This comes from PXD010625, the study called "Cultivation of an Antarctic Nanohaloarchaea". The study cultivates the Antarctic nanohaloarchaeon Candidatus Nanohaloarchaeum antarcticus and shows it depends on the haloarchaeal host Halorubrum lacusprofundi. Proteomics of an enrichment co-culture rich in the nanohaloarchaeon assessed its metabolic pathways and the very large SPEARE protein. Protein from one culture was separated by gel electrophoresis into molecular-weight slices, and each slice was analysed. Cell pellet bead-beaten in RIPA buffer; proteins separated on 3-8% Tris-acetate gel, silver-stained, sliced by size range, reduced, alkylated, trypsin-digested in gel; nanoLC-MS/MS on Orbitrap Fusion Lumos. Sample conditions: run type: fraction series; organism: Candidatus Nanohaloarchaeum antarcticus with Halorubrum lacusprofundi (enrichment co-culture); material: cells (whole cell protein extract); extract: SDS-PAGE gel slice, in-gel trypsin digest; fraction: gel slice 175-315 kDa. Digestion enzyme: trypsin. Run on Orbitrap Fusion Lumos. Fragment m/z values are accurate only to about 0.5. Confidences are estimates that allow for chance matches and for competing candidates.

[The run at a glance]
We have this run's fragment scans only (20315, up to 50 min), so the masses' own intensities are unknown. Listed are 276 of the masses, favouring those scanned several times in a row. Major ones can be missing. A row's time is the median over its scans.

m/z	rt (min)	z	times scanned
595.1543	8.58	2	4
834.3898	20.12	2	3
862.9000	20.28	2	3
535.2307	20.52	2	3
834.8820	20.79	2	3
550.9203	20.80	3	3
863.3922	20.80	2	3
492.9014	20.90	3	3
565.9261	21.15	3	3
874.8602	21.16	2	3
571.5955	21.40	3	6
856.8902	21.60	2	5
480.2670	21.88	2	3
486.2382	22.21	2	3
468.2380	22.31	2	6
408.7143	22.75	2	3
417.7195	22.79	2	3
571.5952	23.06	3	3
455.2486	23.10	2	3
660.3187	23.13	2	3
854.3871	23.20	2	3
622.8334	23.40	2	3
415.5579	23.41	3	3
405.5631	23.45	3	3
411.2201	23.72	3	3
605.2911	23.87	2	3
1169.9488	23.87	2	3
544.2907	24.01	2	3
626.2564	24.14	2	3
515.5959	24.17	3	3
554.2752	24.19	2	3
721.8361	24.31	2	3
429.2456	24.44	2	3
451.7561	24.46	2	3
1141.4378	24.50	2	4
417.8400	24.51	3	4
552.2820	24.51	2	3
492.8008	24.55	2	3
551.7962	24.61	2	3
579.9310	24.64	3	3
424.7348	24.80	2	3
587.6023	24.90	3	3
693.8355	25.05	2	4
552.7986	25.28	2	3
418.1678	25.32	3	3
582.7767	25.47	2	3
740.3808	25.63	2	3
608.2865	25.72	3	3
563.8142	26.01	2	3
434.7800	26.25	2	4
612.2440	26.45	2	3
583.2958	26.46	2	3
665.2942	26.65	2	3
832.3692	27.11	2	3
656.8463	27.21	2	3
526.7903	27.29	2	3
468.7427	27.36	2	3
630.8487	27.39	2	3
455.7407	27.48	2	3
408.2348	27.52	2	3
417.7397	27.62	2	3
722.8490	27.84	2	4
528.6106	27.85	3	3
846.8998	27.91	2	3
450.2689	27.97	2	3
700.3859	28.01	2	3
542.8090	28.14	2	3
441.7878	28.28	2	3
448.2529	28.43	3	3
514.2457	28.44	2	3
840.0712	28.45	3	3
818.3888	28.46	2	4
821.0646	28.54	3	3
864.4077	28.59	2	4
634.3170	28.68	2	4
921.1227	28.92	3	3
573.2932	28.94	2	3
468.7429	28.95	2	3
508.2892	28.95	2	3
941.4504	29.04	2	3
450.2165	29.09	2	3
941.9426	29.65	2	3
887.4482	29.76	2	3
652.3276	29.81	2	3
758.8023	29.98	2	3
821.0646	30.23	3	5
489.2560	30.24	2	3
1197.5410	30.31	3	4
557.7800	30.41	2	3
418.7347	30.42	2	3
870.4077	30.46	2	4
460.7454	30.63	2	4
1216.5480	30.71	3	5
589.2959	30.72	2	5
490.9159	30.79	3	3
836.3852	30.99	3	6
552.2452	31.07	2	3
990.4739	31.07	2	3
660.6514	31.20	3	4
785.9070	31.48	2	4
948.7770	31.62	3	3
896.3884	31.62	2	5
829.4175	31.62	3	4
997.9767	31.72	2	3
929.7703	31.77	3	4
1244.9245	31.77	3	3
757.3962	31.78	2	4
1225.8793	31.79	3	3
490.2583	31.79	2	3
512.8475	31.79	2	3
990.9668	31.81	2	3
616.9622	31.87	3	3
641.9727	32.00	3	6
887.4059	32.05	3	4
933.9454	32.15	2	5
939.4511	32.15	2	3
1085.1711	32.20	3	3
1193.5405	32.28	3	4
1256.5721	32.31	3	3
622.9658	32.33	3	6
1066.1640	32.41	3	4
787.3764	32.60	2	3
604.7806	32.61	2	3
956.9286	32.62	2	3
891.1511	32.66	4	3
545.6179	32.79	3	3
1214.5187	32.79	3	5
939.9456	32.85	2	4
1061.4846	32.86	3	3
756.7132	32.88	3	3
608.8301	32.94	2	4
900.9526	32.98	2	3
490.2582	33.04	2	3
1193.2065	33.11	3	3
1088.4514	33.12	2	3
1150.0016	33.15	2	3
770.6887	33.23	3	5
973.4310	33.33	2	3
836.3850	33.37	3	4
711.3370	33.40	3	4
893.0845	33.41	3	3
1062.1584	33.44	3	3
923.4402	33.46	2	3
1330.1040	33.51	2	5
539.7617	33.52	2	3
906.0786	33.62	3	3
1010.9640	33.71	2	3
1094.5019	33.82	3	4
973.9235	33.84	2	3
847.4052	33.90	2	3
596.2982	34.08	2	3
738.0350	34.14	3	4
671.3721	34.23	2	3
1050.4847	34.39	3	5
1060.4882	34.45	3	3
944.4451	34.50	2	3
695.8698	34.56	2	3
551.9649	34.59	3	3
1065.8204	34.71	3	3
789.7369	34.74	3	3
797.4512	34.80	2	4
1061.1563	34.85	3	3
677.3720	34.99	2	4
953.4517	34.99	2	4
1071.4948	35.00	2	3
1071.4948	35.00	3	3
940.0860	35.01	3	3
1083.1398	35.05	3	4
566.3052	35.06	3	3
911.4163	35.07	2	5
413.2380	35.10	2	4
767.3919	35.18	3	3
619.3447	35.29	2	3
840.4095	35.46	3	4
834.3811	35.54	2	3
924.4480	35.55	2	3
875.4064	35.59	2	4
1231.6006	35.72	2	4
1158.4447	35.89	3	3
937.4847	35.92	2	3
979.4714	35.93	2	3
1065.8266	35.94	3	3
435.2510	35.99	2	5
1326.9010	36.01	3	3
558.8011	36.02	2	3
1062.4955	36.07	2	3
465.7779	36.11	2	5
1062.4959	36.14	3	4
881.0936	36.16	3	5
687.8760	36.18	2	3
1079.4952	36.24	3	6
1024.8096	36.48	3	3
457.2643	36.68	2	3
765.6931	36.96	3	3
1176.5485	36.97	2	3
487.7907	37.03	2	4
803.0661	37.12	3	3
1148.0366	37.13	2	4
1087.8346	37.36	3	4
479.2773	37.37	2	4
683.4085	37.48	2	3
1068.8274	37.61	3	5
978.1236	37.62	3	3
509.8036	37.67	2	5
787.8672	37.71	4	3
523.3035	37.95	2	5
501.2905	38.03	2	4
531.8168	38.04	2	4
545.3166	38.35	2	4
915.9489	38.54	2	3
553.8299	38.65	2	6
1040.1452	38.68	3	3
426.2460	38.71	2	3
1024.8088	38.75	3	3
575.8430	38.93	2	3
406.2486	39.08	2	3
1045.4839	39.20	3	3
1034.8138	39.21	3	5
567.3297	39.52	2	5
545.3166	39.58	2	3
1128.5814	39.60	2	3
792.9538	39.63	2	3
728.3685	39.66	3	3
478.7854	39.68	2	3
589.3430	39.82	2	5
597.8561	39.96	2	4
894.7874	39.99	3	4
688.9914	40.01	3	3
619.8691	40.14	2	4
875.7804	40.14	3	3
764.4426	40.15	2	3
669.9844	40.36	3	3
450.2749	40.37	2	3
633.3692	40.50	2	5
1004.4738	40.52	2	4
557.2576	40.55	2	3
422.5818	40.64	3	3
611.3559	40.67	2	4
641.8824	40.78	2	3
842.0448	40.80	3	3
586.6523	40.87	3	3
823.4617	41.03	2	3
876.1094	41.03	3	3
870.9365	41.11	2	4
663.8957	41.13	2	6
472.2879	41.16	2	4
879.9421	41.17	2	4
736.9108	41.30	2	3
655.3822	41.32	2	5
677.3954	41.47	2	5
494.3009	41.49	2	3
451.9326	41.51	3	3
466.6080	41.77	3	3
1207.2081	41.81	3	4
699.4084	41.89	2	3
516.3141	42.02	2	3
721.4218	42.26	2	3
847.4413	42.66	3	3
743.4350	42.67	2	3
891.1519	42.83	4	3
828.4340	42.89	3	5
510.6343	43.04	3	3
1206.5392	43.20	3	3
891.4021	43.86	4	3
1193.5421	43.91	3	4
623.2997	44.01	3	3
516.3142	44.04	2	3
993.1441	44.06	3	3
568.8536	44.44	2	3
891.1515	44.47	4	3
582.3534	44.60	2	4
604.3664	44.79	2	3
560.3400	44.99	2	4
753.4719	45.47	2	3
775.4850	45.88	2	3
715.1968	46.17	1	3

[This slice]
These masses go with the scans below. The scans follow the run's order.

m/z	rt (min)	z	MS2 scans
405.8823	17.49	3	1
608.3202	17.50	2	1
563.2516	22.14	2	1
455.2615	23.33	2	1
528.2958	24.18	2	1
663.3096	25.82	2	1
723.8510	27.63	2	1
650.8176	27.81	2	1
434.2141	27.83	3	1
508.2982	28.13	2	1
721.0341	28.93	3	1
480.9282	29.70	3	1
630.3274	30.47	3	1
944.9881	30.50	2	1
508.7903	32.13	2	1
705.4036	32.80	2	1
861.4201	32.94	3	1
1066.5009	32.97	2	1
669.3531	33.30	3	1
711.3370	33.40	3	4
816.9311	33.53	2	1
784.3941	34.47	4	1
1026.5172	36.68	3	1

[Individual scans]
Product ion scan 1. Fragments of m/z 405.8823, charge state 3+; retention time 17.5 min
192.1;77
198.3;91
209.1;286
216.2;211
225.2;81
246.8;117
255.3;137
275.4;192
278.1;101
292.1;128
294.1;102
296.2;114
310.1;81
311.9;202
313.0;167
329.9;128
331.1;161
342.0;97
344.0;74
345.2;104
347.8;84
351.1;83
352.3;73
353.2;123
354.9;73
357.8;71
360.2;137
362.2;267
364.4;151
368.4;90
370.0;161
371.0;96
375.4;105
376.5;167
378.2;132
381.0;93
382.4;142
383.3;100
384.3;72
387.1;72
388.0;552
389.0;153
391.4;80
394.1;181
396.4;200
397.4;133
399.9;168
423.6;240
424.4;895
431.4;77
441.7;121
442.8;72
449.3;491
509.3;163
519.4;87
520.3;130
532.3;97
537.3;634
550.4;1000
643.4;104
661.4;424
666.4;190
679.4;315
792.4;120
Shortlist:
#1 AHSQLETSSKK (0.99)
Interpreted peaks:
* 192.1 = b_2-NH3+
* 209.1 = b_2+
* 278.1 = b_3-H2O+
* 296.2 = b_3+
* 362.2 = y_3+
* 424.4 = b_4+
* 431.4 = y_4-H2O+
* 449.3 = y_4+
* 537.3 = b_5+
* 550.4 = y_5+
* 666.4 = b_6+
* 679.4 = y_6+
* 792.4 = y_7+

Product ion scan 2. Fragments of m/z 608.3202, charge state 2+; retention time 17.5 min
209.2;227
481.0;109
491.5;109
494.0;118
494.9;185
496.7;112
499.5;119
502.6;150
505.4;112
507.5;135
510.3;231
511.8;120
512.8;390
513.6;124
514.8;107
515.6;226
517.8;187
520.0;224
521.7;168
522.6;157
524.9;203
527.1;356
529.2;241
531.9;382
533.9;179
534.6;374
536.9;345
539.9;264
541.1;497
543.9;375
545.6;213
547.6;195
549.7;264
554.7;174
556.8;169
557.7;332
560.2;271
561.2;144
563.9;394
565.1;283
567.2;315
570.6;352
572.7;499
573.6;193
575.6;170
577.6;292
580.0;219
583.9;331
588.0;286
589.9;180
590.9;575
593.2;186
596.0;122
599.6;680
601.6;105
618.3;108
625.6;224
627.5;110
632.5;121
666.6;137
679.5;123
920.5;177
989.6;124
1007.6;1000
Shortlist:
#1 AHSQLETSSKK (0.95)
Interpreted peaks:
* 209.2 = b_2+
* 572.7 = y_10++
* 599.6 = p-H2O++
* 679.5 = y_6+
* 920.5 = y_8+
* 1007.6 = y_9+

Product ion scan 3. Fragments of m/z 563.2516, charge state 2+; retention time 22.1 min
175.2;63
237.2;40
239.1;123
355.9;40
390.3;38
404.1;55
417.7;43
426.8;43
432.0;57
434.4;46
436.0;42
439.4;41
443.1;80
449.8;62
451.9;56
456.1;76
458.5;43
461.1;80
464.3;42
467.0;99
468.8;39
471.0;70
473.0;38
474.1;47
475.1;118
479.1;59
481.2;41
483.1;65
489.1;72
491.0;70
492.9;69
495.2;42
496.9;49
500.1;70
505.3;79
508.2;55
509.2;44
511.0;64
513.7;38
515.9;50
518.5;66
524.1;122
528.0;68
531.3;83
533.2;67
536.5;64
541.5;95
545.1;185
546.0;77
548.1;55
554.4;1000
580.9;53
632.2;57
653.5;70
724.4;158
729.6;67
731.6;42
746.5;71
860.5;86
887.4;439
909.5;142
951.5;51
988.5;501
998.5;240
Shortlist:
#1 HTYAEYADR (0.99)
Interpreted peaks:
* 175.2 = y_1+
* 239.1 = b_2+
* 554.4 = p-H2O++
* 724.4 = y_6+
* 887.4 = y_7+
* 951.5 = b_8+
* 988.5 = y_8+

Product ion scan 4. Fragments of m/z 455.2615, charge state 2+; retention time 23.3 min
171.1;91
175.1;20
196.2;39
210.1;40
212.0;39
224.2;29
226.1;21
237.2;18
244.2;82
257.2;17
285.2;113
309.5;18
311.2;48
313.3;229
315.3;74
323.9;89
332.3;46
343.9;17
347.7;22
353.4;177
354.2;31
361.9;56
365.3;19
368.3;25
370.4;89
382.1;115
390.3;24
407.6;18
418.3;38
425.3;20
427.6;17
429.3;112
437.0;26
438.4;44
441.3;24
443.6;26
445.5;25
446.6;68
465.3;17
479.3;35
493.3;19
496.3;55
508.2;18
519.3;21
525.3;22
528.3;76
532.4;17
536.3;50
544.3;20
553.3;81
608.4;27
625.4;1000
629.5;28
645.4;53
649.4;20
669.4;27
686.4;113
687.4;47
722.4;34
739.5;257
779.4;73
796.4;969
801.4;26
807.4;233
Shortlist:
#1 IGNPVNAPK (0.99)
Interpreted peaks:
* 171.1 = b_2+
* 226.1 = y_2-H2O+
* 244.2 = y_2+
* 257.2 = a_3+
* 285.2 = b_3+
* 313.3 = y_6++
* 315.3 = y_3+
* 370.4 = y_7++
* 382.1 = b_4+
* 429.3 = y_4+
* 528.3 = y_5+
* 608.4 = y_6-NH3+
* 625.4 = y_6+
* 649.4 = b_7-NH3+
* 722.4 = y_7-NH3+
* 739.5 = y_7+
* 779.4 = y_8-NH3+
* 796.4 = y_8+

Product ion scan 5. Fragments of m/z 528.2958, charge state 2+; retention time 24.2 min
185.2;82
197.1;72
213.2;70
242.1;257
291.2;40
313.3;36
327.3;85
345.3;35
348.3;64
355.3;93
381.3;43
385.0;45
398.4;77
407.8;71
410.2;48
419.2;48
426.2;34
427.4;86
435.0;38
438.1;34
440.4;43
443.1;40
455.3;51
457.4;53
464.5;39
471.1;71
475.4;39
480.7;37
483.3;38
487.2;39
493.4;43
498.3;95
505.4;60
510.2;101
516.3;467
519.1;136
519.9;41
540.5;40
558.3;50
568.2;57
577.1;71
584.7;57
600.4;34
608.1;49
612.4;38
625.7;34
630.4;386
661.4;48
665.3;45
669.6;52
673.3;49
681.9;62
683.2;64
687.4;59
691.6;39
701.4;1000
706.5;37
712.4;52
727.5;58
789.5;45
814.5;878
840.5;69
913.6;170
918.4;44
Shortlist:
#1 AAVLANPAGSGK (0.99)
Interpreted peaks:
* 242.1 = b_3+
* 291.2 = y_3+
* 327.3 = a_4+
* 348.3 = y_4+
* 355.3 = b_4+
* 419.2 = y_5+
* 498.3 = y_6-H2O+
* 516.3 = y_6+
* 519.1 = p-H2O++
* 540.5 = b_6+
* 612.4 = y_7-H2O+
* 630.4 = y_7+
* 701.4 = y_8+
* 814.5 = y_9+
* 913.6 = y_10+

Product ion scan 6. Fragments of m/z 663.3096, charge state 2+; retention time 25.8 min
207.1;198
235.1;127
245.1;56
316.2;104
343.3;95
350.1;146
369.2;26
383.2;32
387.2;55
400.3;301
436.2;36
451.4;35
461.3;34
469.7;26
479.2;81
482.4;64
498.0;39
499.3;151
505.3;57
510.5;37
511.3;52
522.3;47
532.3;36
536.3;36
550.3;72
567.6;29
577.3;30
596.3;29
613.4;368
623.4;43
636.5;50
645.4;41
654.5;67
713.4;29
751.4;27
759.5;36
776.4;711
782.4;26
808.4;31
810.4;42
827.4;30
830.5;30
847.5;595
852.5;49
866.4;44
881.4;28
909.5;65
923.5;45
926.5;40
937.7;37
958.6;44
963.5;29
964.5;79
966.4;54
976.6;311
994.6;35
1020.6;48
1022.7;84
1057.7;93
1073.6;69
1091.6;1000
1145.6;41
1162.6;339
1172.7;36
Shortlist:
#1 YADEAYNVGPAR (0.99)
Interpreted peaks:
* 207.1 = a_2+
* 235.1 = b_2+
* 343.3 = y_3+
* 350.1 = b_3+
* 383.2 = y_4-NH3+
* 400.3 = y_4+
* 461.3 = b_4-H2O+
* 479.2 = b_4+
* 499.3 = y_5+
* 522.3 = a_5+
* 532.3 = b_5-H2O+
* 550.3 = b_5+
* 596.3 = y_6-NH3+
* 613.4 = y_6+
* 713.4 = b_6+
* 759.5 = y_7-NH3+
* 776.4 = y_7+
* 827.4 = b_7+
* 830.5 = y_8-NH3+
* 847.5 = y_8+
* 926.5 = b_8+
* 958.6 = y_9-H2O+
* 966.4 = b_9-NH3+
* 976.6 = y_9+
* 1073.6 = y_10-H2O+
* 1091.6 = y_10+
* 1145.6 = y_11-NH3+
* 1162.6 = y_11+

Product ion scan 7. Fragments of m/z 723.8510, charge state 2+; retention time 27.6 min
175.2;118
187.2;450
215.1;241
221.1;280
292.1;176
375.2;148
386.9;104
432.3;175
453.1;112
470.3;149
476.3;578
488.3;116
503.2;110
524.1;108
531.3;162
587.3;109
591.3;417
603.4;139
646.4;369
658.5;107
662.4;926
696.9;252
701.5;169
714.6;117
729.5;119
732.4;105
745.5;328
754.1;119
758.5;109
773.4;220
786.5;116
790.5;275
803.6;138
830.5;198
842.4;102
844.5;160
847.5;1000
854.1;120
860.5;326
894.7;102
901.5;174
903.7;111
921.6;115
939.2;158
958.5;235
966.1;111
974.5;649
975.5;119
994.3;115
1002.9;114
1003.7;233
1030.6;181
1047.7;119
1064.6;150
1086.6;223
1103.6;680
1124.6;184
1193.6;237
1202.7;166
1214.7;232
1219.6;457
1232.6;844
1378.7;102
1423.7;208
Shortlist:
#1 TLEENDVDVDAVK (0.99)
Interpreted peaks:
* 187.2 = a_2+
* 215.1 = b_2+
* 432.3 = y_4+
* 531.3 = y_5+
* 587.3 = b_5+
* 646.4 = y_6+
* 745.5 = y_7+
* 773.4 = a_7+
* 842.4 = y_8-H2O+
* 860.5 = y_8+
* 974.5 = y_9+
* 975.5 = y_9+ iso1
* 1103.6 = y_10+
* 1232.6 = y_11+

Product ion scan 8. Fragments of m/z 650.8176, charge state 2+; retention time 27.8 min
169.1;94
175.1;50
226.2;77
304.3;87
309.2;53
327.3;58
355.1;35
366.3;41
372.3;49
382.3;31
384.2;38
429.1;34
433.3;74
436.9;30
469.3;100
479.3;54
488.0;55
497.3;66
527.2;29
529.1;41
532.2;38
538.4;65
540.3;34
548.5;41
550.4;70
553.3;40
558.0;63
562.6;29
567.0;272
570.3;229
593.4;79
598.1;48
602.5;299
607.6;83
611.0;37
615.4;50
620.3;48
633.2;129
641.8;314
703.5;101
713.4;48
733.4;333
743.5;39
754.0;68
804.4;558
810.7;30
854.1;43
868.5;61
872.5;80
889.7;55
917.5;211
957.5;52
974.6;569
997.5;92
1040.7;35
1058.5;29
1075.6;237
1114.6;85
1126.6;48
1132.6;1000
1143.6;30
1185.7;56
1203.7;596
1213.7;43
Shortlist:
#1 PAGTGLAYHEER (0.99)
Interpreted peaks:
* 169.1 = b_2+
* 175.1 = y_1+
* 226.2 = b_3+
* 304.3 = y_2+
* 309.2 = b_4-H2O+
* 327.3 = b_4+
* 366.3 = b_5-H2O+
* 384.2 = b_5+
* 433.3 = y_3+
* 469.3 = a_6+
* 479.3 = b_6-H2O+
* 488.0 = y_8++
* 497.3 = b_6+
* 538.4 = y_9++
* 540.3 = a_7+
* 550.4 = b_7-H2O+
* 553.3 = y_4-NH3+
* 567.0 = y_10++
* 570.3 = y_4+
* 602.5 = y_11++
* 641.8 = p-H2O++
* 703.5 = a_8+
* 713.4 = b_8-H2O+
* 733.4 = y_5+
* 804.4 = y_6+
* 868.5 = b_9+
* 917.5 = y_7+
* 957.5 = y_8-NH3+
* 974.6 = y_8+
* 997.5 = b_10+
* 1058.5 = y_9-NH3+
* 1075.6 = y_9+
* 1114.6 = y_10-H2O+
* 1126.6 = b_11+
* 1132.6 = y_10+
* 1203.7 = y_11+

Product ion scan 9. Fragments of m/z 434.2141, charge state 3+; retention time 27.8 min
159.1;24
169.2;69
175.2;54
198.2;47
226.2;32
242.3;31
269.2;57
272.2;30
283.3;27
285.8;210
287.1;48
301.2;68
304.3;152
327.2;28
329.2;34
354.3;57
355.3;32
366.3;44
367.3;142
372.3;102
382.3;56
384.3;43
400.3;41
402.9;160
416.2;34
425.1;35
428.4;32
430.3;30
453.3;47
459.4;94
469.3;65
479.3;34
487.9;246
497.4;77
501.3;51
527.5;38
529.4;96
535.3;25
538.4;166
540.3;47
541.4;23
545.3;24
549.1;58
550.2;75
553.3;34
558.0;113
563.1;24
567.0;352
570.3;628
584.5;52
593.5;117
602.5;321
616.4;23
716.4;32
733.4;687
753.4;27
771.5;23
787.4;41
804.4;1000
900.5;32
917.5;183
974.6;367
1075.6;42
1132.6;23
The same neutral mass as scan 8, in a different charge state and at about the same time. Recurring here: scan 8's y_7+, y_8+, y_8++, y_9+, y_9++, y_10+, y_10++ and y_11++.
Shortlist:
#1 PAGTGLAYHEER (0.99)
Interpreted peaks:
* 169.2 = b_2+
* 175.2 = y_1+
* 198.2 = a_3+
* 226.2 = b_3+
* 285.8 = y_4++
* 304.3 = y_2+
* 327.2 = b_4+
* 367.3 = y_5++
* 372.3 = y_10-H2O+++
* 384.3 = b_5+
* 402.9 = y_6++
* 459.4 = y_7++
* 487.9 = y_8++
* 497.4 = b_6+
* 529.4 = y_9-H2O++
* 538.4 = y_9++
* 553.3 = y_4-NH3+
* 558.0 = y_10-H2O++
* 567.0 = y_10++
* 570.3 = y_4+
* 593.5 = y_11-H2O++
* 602.5 = y_11++
* 716.4 = y_5-NH3+
* 733.4 = y_5+
* 787.4 = y_6-NH3+
* 804.4 = y_6+
* 900.5 = y_7-NH3+
* 917.5 = y_7+
* 974.6 = y_8+
* 1075.6 = y_9+
* 1132.6 = y_10+

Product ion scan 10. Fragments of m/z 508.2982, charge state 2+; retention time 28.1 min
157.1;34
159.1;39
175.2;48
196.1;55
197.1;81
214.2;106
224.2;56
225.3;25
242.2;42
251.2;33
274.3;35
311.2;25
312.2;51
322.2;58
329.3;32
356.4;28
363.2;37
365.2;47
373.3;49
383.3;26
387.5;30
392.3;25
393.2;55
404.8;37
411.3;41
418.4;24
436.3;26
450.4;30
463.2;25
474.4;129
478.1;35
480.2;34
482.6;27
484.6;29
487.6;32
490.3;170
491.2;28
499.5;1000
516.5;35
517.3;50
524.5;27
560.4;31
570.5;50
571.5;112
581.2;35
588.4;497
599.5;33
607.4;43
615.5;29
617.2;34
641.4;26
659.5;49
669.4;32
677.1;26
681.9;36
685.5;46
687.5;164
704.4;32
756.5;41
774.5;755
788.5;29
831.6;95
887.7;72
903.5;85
Shortlist:
#1 QLSVNTVVR (0.99)
Interpreted peaks:
* 157.1 = y_1-H2O+
* 175.2 = y_1+
* 214.2 = a_2+
* 224.2 = b_2-H2O+
* 242.2 = b_2+
* 274.3 = y_2+
* 311.2 = b_3-H2O+
* 312.2 = b_3-NH3+
* 329.3 = b_3+
* 373.3 = y_3+
* 411.3 = b_4-NH3+
* 474.4 = y_4+
* 499.5 = p-H2O++
* 570.5 = y_5-H2O+
* 588.4 = y_5+
* 687.5 = y_6+
* 756.5 = y_7-H2O+
* 774.5 = y_7+

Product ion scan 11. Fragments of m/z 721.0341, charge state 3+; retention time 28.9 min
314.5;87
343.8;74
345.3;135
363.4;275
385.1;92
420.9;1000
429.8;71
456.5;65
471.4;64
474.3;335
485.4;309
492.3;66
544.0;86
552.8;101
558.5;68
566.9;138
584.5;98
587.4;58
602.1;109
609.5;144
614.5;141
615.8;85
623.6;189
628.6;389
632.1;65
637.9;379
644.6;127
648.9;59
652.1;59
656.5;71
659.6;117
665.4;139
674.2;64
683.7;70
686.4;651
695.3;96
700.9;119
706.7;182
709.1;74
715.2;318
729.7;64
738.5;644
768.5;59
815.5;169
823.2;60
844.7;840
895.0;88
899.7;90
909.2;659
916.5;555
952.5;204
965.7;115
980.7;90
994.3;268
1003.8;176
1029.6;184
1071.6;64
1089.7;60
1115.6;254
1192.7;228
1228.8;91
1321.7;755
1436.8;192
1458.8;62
Shortlist:
#1 IALRRDDEYITEPDEIGR (0.99)
Interpreted peaks:
* 343.8 = y_6++
* 345.3 = y_3+
* 363.4 = b_6++
* 420.9 = b_7++
* 456.5 = y_4-H2O+
* 474.3 = y_4+
* 485.4 = b_8++
* 566.9 = b_9++
* 614.5 = b_10-H2O++
* 623.6 = b_10++
* 674.2 = b_11++
* 683.7 = y_17+++
* 686.4 = y_6+
* 715.2 = p-H2O+++
* 738.5 = b_12++
* 815.5 = y_7+
* 844.7 = b_14++
* 909.2 = b_15++
* 916.5 = y_8+
* 952.5 = b_8-NH3+
* 965.7 = b_16++
* 994.3 = b_17++
* 1029.6 = y_9+
* 1115.6 = b_9-NH3+
* 1192.7 = y_10+
* 1321.7 = y_11+
* 1436.8 = y_12+
* 1458.8 = b_12-NH3+

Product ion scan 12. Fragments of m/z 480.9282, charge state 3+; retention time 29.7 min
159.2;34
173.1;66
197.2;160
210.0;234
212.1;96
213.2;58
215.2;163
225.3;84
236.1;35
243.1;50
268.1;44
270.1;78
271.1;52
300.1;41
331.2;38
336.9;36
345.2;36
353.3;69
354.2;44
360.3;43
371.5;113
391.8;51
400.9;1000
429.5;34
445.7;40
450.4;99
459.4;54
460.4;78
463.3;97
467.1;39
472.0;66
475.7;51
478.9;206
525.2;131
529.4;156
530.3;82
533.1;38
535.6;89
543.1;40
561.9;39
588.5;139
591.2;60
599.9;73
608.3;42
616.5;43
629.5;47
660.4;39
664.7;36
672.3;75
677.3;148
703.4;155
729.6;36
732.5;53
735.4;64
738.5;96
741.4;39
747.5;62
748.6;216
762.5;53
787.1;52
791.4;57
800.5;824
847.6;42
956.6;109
Shortlist:
#1 EIEIGVPDEVGRK (0.99)
Interpreted peaks:
* 215.2 = a_2+
* 243.1 = b_2+
* 360.3 = y_3+
* 400.9 = y_7++
* 450.4 = y_8++
* 459.4 = y_4+
* 478.9 = y_9++
* 535.6 = y_10++
* 588.5 = y_5+
* 599.9 = y_11++
* 703.4 = y_6+
* 738.5 = b_7+
* 800.5 = y_7+
* 956.6 = y_9+

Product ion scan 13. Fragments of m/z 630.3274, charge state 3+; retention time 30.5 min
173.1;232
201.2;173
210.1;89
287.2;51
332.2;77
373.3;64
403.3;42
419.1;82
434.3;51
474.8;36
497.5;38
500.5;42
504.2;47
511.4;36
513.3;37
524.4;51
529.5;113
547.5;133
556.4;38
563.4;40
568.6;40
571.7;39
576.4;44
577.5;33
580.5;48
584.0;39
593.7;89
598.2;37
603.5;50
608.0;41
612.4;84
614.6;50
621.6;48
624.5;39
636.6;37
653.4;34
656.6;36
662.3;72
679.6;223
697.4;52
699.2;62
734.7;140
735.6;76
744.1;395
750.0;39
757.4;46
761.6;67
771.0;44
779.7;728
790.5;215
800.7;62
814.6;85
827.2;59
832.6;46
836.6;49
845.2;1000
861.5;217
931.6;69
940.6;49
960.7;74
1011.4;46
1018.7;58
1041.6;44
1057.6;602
Shortlist:
#1 SLMAEGDKPVAGADLSSLK (0.99)
Interpreted peaks:
* 173.1 = a_2+
* 201.2 = b_2+
* 332.2 = b_3+
* 403.3 = b_4+
* 434.3 = y_4+
* 529.5 = y_11++
* 547.5 = y_5+
* 593.7 = y_12++
* 614.6 = b_13++
* 679.6 = y_14++
* 744.1 = y_15++
* 779.7 = y_16++
* 790.5 = y_8+
* 814.6 = b_8-H2O+
* 832.6 = b_8+
* 845.2 = y_17++
* 861.5 = y_9+
* 960.7 = y_10+
* 1057.6 = y_11+

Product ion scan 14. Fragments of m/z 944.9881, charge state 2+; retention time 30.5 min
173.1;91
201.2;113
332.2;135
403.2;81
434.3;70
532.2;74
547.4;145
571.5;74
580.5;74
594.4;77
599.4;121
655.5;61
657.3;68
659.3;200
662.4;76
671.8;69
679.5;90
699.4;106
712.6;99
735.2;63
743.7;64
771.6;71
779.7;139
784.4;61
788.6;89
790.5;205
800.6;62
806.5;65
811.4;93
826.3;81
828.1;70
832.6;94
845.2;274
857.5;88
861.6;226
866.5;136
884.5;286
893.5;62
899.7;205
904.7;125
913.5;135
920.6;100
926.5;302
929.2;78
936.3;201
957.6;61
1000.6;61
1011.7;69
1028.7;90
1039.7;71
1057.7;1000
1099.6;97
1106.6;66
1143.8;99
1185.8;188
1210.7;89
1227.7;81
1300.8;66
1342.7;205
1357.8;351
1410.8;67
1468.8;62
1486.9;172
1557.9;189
Same neutral mass as scan 13, at another charge and at about the same time. The peaks in common include that scan's y_4+, y_5+, y_8+, y_9+, y_11+, y_14++, y_16++ and y_17++.
Shortlist:
#1 SLMAEGDKPVAGADLSSLK (0.99)
Interpreted peaks:
* 173.1 = a_2+
* 201.2 = b_2+
* 332.2 = b_3+
* 403.2 = b_4+
* 434.3 = y_4+
* 532.2 = b_5+
* 547.4 = y_5+
* 571.5 = b_6-H2O+
* 662.4 = y_6+
* 679.5 = y_14++
* 779.7 = y_16++
* 790.5 = y_8+
* 832.6 = b_8+
* 845.2 = y_17++
* 861.6 = y_9+
* 936.3 = p-H2O++
* 1000.6 = a_10+
* 1011.7 = b_10-NH3+
* 1028.7 = b_10+
* 1039.7 = y_11-H2O+
* 1057.7 = y_11+
* 1099.6 = b_11+
* 1185.8 = y_12+
* 1210.7 = b_13-NH3+
* 1227.7 = b_13+
* 1300.8 = y_13+
* 1342.7 = b_14+
* 1357.8 = y_14+
* 1468.8 = y_15-H2O+
* 1486.9 = y_15+
* 1557.9 = y_16+

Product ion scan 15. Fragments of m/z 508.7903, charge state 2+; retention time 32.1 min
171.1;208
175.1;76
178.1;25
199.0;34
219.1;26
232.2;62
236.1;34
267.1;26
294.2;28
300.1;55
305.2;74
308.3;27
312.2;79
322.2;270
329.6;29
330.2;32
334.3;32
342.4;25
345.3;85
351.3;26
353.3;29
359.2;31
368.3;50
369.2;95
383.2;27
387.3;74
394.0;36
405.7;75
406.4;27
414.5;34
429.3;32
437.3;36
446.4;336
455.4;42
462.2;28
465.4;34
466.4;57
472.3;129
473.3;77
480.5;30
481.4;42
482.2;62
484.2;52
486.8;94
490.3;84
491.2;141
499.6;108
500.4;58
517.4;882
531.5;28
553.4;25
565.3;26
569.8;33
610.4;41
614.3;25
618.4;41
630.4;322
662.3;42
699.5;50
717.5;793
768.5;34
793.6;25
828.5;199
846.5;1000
Shortlist:
#1 GIESLATLGR (0.99)
Interpreted peaks:
* 171.1 = b_2+
* 175.1 = y_1+
* 232.2 = y_2+
* 300.1 = b_3+
* 345.3 = y_3+
* 369.2 = b_4-H2O+
* 387.3 = b_4+
* 429.3 = y_4-NH3+
* 446.4 = y_4+
* 472.3 = a_5+
* 482.2 = b_5-H2O+
* 517.4 = y_5+
* 553.4 = b_6-H2O+
* 630.4 = y_6+
* 699.5 = y_7-H2O+
* 717.5 = y_7+
* 828.5 = y_8-H2O+
* 846.5 = y_8+

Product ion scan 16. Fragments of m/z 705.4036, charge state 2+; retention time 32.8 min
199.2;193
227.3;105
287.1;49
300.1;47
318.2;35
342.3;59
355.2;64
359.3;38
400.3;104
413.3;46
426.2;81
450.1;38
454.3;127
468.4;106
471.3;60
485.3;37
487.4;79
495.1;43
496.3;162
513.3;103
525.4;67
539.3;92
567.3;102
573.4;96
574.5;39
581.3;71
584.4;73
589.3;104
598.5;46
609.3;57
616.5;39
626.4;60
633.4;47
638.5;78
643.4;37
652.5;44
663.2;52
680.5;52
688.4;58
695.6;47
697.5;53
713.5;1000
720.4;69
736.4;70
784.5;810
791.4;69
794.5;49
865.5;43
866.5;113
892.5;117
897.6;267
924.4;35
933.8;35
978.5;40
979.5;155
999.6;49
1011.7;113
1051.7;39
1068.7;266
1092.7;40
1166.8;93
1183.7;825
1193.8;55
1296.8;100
Shortlist:
#1 ILDGNLAPEGAVLK (0.99)
Interpreted peaks:
* 199.2 = a_2+
* 227.3 = b_2+
* 359.3 = y_3+
* 413.3 = y_4-NH3+
* 485.3 = a_5+
* 487.4 = y_5+
* 496.3 = b_5-NH3+
* 513.3 = b_5+
* 609.3 = b_6-NH3+
* 616.5 = y_6+
* 626.4 = b_6+
* 680.5 = b_7-NH3+
* 695.6 = y_7-H2O+
* 697.5 = b_7+
* 713.5 = y_7+
* 784.5 = y_8+
* 794.5 = b_8+
* 897.6 = y_9+
* 1011.7 = y_10+
* 1068.7 = y_11+
* 1183.7 = y_12+
* 1296.8 = y_13+

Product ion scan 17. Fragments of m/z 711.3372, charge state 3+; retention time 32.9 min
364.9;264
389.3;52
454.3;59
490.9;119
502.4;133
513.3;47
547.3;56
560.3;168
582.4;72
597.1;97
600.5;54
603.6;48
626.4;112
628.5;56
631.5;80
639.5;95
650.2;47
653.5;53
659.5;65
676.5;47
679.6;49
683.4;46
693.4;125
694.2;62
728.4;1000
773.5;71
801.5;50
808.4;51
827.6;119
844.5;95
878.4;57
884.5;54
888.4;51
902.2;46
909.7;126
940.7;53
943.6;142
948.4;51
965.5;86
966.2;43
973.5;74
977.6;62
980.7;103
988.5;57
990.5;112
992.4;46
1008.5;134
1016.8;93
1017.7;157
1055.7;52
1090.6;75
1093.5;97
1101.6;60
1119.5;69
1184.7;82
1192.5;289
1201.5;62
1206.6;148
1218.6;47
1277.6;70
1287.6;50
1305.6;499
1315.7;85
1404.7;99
Shortlist:
#1 VSQSDYHMEDLVPELNQK (0.99)
Interpreted peaks:
* 364.9 = y_6++
* 389.3 = y_3+
* 502.4 = y_4+
* 597.1 = b_10++
* 631.5 = y_5+
* 653.5 = b_11++
* 728.4 = y_6+
* 808.4 = y_13++
* 827.6 = y_7+
* 909.7 = y_15++
* 940.7 = y_8+
* 948.4 = b_8+
* 973.5 = y_16++
* 1016.8 = y_17++
* 1055.7 = y_9+
* 1184.7 = y_10+
* 1192.5 = b_10+
* 1287.6 = b_11-H2O+
* 1305.6 = b_11+
* 1315.7 = y_11+
* 1404.7 = b_12+

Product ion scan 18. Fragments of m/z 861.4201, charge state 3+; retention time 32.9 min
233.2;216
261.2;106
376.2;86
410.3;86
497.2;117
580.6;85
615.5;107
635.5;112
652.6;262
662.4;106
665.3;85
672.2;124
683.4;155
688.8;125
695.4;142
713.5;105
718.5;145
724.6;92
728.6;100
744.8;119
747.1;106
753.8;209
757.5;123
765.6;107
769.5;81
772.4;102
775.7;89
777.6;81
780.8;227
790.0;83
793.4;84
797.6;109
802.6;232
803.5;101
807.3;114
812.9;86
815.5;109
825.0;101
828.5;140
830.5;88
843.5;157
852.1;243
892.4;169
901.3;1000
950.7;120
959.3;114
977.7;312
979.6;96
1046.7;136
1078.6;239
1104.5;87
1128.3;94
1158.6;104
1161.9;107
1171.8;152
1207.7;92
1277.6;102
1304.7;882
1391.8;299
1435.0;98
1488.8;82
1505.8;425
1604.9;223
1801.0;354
Shortlist:
#1 FLDSYGVPVVNSPETGDIC[Carbamidomethyl]ADKAK (0.99)
Interpreted peaks:
* 233.2 = a_2+
* 261.2 = b_2+
* 376.2 = b_3+
* 683.4 = b_6+
* 753.8 = y_14++
* 843.5 = y_16-H2O++
* 901.3 = y_17++
* 950.7 = y_18++
* 977.7 = y_9+
* 1078.6 = y_10+
* 1104.5 = y_21++
* 1161.9 = y_22++
* 1207.7 = y_11+
* 1304.7 = y_12+
* 1391.8 = y_13+
* 1505.8 = y_14+
* 1604.9 = y_15+
* 1801.0 = y_17+

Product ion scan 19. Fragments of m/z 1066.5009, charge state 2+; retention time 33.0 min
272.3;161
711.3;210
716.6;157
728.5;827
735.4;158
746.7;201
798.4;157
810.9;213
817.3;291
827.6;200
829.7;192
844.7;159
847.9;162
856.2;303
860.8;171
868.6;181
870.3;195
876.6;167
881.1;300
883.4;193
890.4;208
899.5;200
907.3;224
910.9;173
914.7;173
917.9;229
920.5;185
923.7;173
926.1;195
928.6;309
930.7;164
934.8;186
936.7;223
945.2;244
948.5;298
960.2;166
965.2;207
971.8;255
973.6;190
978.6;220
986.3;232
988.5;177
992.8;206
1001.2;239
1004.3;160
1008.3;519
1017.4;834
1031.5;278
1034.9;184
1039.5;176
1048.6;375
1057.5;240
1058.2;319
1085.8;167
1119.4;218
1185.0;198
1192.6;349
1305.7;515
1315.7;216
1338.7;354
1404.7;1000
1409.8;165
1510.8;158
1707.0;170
Same neutral mass as scan 17, at another charge and at about the same time. Recurring here: that scan's b_8+, b_10+, b_11+, b_12+, y_6+, y_7+, y_11+ and y_16++.
Shortlist:
#1 VSQSDYHMEDLVPELNQK (0.90)
Interpreted peaks:
* 728.5 = y_6+
* 827.6 = y_7+
* 920.5 = a_8+ or b_16-H2O++
* 923.7 = y_8-NH3+
* 948.5 = b_8+
* 973.6 = y_16++
* 1008.3 = y_17-H2O++
* 1017.4 = y_17++
* 1057.5 = p-H2O++
* 1192.6 = b_10+
* 1305.7 = b_11+
* 1315.7 = y_11+
* 1404.7 = b_12+

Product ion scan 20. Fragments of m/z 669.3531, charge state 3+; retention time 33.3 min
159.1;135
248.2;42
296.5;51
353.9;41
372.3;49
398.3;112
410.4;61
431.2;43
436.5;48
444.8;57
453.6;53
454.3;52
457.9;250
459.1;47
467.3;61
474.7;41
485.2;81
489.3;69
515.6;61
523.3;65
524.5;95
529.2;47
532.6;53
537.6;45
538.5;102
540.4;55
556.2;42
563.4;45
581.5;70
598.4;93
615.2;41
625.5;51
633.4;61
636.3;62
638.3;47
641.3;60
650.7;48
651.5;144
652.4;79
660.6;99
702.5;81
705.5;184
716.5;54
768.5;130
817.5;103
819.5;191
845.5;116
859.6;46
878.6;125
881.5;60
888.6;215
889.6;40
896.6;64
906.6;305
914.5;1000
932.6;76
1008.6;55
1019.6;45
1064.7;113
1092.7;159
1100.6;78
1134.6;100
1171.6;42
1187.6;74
Shortlist:
#1 QRLPPLNSWPDNVNLDK (0.98)
Interpreted peaks:
* 159.1 = immonium W
* 248.2 = b_4++
* 398.3 = b_3+
* 410.4 = b_7++
* 457.9 = y_8++
* 489.3 = y_4+
* 651.5 = y_11++
* 702.5 = y_6+
* 705.5 = b_6+
* 817.5 = y_7+
* 819.5 = b_7+
* 878.6 = a_8+
* 888.6 = b_8-H2O+
* 906.6 = b_8+
* 914.5 = y_8+
* 1064.7 = a_9+
* 1092.7 = b_9+
* 1100.6 = y_9+
* 1187.6 = y_10+

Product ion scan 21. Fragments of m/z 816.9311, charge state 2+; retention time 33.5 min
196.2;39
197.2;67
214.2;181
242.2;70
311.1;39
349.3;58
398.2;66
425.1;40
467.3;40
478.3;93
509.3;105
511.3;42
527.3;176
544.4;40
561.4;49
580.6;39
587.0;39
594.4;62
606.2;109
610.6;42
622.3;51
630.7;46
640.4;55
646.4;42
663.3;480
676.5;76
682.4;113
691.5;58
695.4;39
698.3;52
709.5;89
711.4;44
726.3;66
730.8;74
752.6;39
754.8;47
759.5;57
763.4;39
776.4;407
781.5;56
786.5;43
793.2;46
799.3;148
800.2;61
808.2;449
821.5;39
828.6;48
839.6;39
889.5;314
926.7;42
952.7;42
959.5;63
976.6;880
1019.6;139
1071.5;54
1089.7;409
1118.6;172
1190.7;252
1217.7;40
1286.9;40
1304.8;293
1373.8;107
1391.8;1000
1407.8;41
Shortlist:
#1 QISNTLSLLGQESSR (0.99)
Interpreted peaks:
* 214.2 = a_2+
* 242.2 = b_2+
* 311.1 = b_3-H2O+
* 349.3 = y_3+
* 478.3 = y_4+
* 527.3 = b_5-NH3+
* 544.4 = b_5+
* 606.2 = y_5+
* 640.4 = b_6-NH3+
* 646.4 = y_6-NH3+
* 663.3 = y_6+
* 759.5 = y_7-NH3+
* 776.4 = y_7+
* 808.2 = p-H2O++
* 839.6 = b_8-H2O+
* 889.5 = y_8+
* 952.7 = b_9-H2O+
* 959.5 = y_9-NH3+
* 976.6 = y_9+
* 1071.5 = y_10-H2O+
* 1089.7 = y_10+
* 1190.7 = y_11+
* 1286.9 = y_12-H2O+
* 1304.8 = y_12+
* 1373.8 = y_13-H2O+
* 1391.8 = y_13+

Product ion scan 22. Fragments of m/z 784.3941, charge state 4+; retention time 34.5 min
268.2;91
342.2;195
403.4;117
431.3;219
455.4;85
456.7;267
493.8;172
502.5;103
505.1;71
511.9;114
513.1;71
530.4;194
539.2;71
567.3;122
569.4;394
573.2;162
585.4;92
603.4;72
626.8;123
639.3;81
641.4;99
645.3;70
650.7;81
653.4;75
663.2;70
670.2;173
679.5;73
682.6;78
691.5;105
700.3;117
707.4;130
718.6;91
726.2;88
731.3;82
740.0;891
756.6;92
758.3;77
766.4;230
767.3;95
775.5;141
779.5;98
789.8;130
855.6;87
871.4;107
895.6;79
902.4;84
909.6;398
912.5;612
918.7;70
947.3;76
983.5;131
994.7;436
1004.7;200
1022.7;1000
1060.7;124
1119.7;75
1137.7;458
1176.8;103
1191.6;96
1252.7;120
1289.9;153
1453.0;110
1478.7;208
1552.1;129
Shortlist:
#1 VVRPTGELGIPGLYVPEDPGAPD[Carbamidomethyl]DMAAQGR (0.15)
#2 VVRPTGELGIPGLYVPEDPGAPDDM[Carbamidomethyl]AAQGR (0.10)
#3 VVRPTGELGIPGLYVPEDPGAPDD[Carbamidomethyl]MAAQGR (0.10)
#4 something else (0.65)
Interpreted peaks (best match):
* 431.3 = y_4+
* 455.4 = b_9++
* 502.5 = y_5+
* 511.9 = b_10++
* 679.5 = y_13++
* 731.3 = y_7-NH3+
* 909.6 = b_9+
* 947.3 = b_18++
* 994.7 = a_10+
* 1004.7 = b_10-H2O+
* 1022.7 = b_10+
* 1119.7 = b_11+
* 1176.8 = b_12+
* 1289.9 = b_13+
* 1453.0 = b_14+
* 1552.1 = b_15+

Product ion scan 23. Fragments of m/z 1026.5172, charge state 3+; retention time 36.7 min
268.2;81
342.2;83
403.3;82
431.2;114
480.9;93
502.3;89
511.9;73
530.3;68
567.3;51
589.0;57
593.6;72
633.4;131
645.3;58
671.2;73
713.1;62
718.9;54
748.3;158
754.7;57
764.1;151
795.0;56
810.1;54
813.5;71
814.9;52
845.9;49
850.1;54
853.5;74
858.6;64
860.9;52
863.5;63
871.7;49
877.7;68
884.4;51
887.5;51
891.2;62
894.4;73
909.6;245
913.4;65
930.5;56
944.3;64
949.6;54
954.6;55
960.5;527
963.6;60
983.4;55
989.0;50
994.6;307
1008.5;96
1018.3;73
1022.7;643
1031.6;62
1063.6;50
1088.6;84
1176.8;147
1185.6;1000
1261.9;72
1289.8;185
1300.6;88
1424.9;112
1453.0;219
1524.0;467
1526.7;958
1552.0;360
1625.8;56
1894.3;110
Shortlist:
#1 VVRPTGELGIPGLYVPEDPGAPDDMAAQGR (0.99)
Interpreted peaks:
* 342.2 = y_3-H2O+
* 431.2 = y_4+
* 480.9 = y_9++
* 502.3 = y_5+
* 511.9 = b_10++
* 589.0 = b_12++
* 633.4 = y_6+
* 748.3 = y_7+
* 764.1 = y_15++
* 813.5 = y_16++
* 863.5 = y_8+
* 909.6 = b_9+
* 960.5 = y_9+
* 994.6 = a_10+
* 1022.7 = b_10+
* 1031.6 = y_10+
* 1088.6 = y_11+
* 1176.8 = b_12+
* 1185.6 = y_12+
* 1261.9 = a_13+
* 1289.8 = b_13+
* 1300.6 = y_13+
* 1424.9 = a_14+
* 1453.0 = b_14+
* 1524.0 = a_15+
* 1526.7 = y_15+
* 1552.0 = b_15+
* 1625.8 = y_16+

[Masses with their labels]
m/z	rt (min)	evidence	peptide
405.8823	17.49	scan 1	AHSQLETSSKK
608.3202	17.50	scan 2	AHSQLETSSKK
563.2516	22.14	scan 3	HTYAEYADR
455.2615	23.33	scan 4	IGNPVNAPK
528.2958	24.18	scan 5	AAVLANPAGSGK
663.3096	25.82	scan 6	YADEAYNVGPAR
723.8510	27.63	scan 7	TLEENDVDVDAVK
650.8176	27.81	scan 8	PAGTGLAYHEER
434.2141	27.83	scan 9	PAGTGLAYHEER
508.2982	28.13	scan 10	QLSVNTVVR
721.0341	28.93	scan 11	IALRRDDEYITEPDEIGR
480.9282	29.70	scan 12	EIEIGVPDEVGRK
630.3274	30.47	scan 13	SLMAEGDKPVAGADLSSLK
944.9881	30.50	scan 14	SLMAEGDKPVAGADLSSLK
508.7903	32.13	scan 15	GIESLATLGR
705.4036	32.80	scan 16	ILDGNLAPEGAVLK
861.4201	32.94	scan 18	FLDSYGVPVVNSPETGDIC[Carbamidomethyl]ADKAK
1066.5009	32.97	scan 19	VSQSDYHMEDLVPELNQK
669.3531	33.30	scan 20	QRLPPLNSWPDNVNLDK
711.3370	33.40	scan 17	VSQSDYHMEDLVPELNQK
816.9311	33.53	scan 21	QISNTLSLLGQESSR
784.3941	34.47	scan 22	VVRPTGELGIPGLYVPEDPGAPD[Carbamidomethyl]DMAAQGR (only a guess)
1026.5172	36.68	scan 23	VVRPTGELGIPGLYVPEDPGAPDDMAAQGR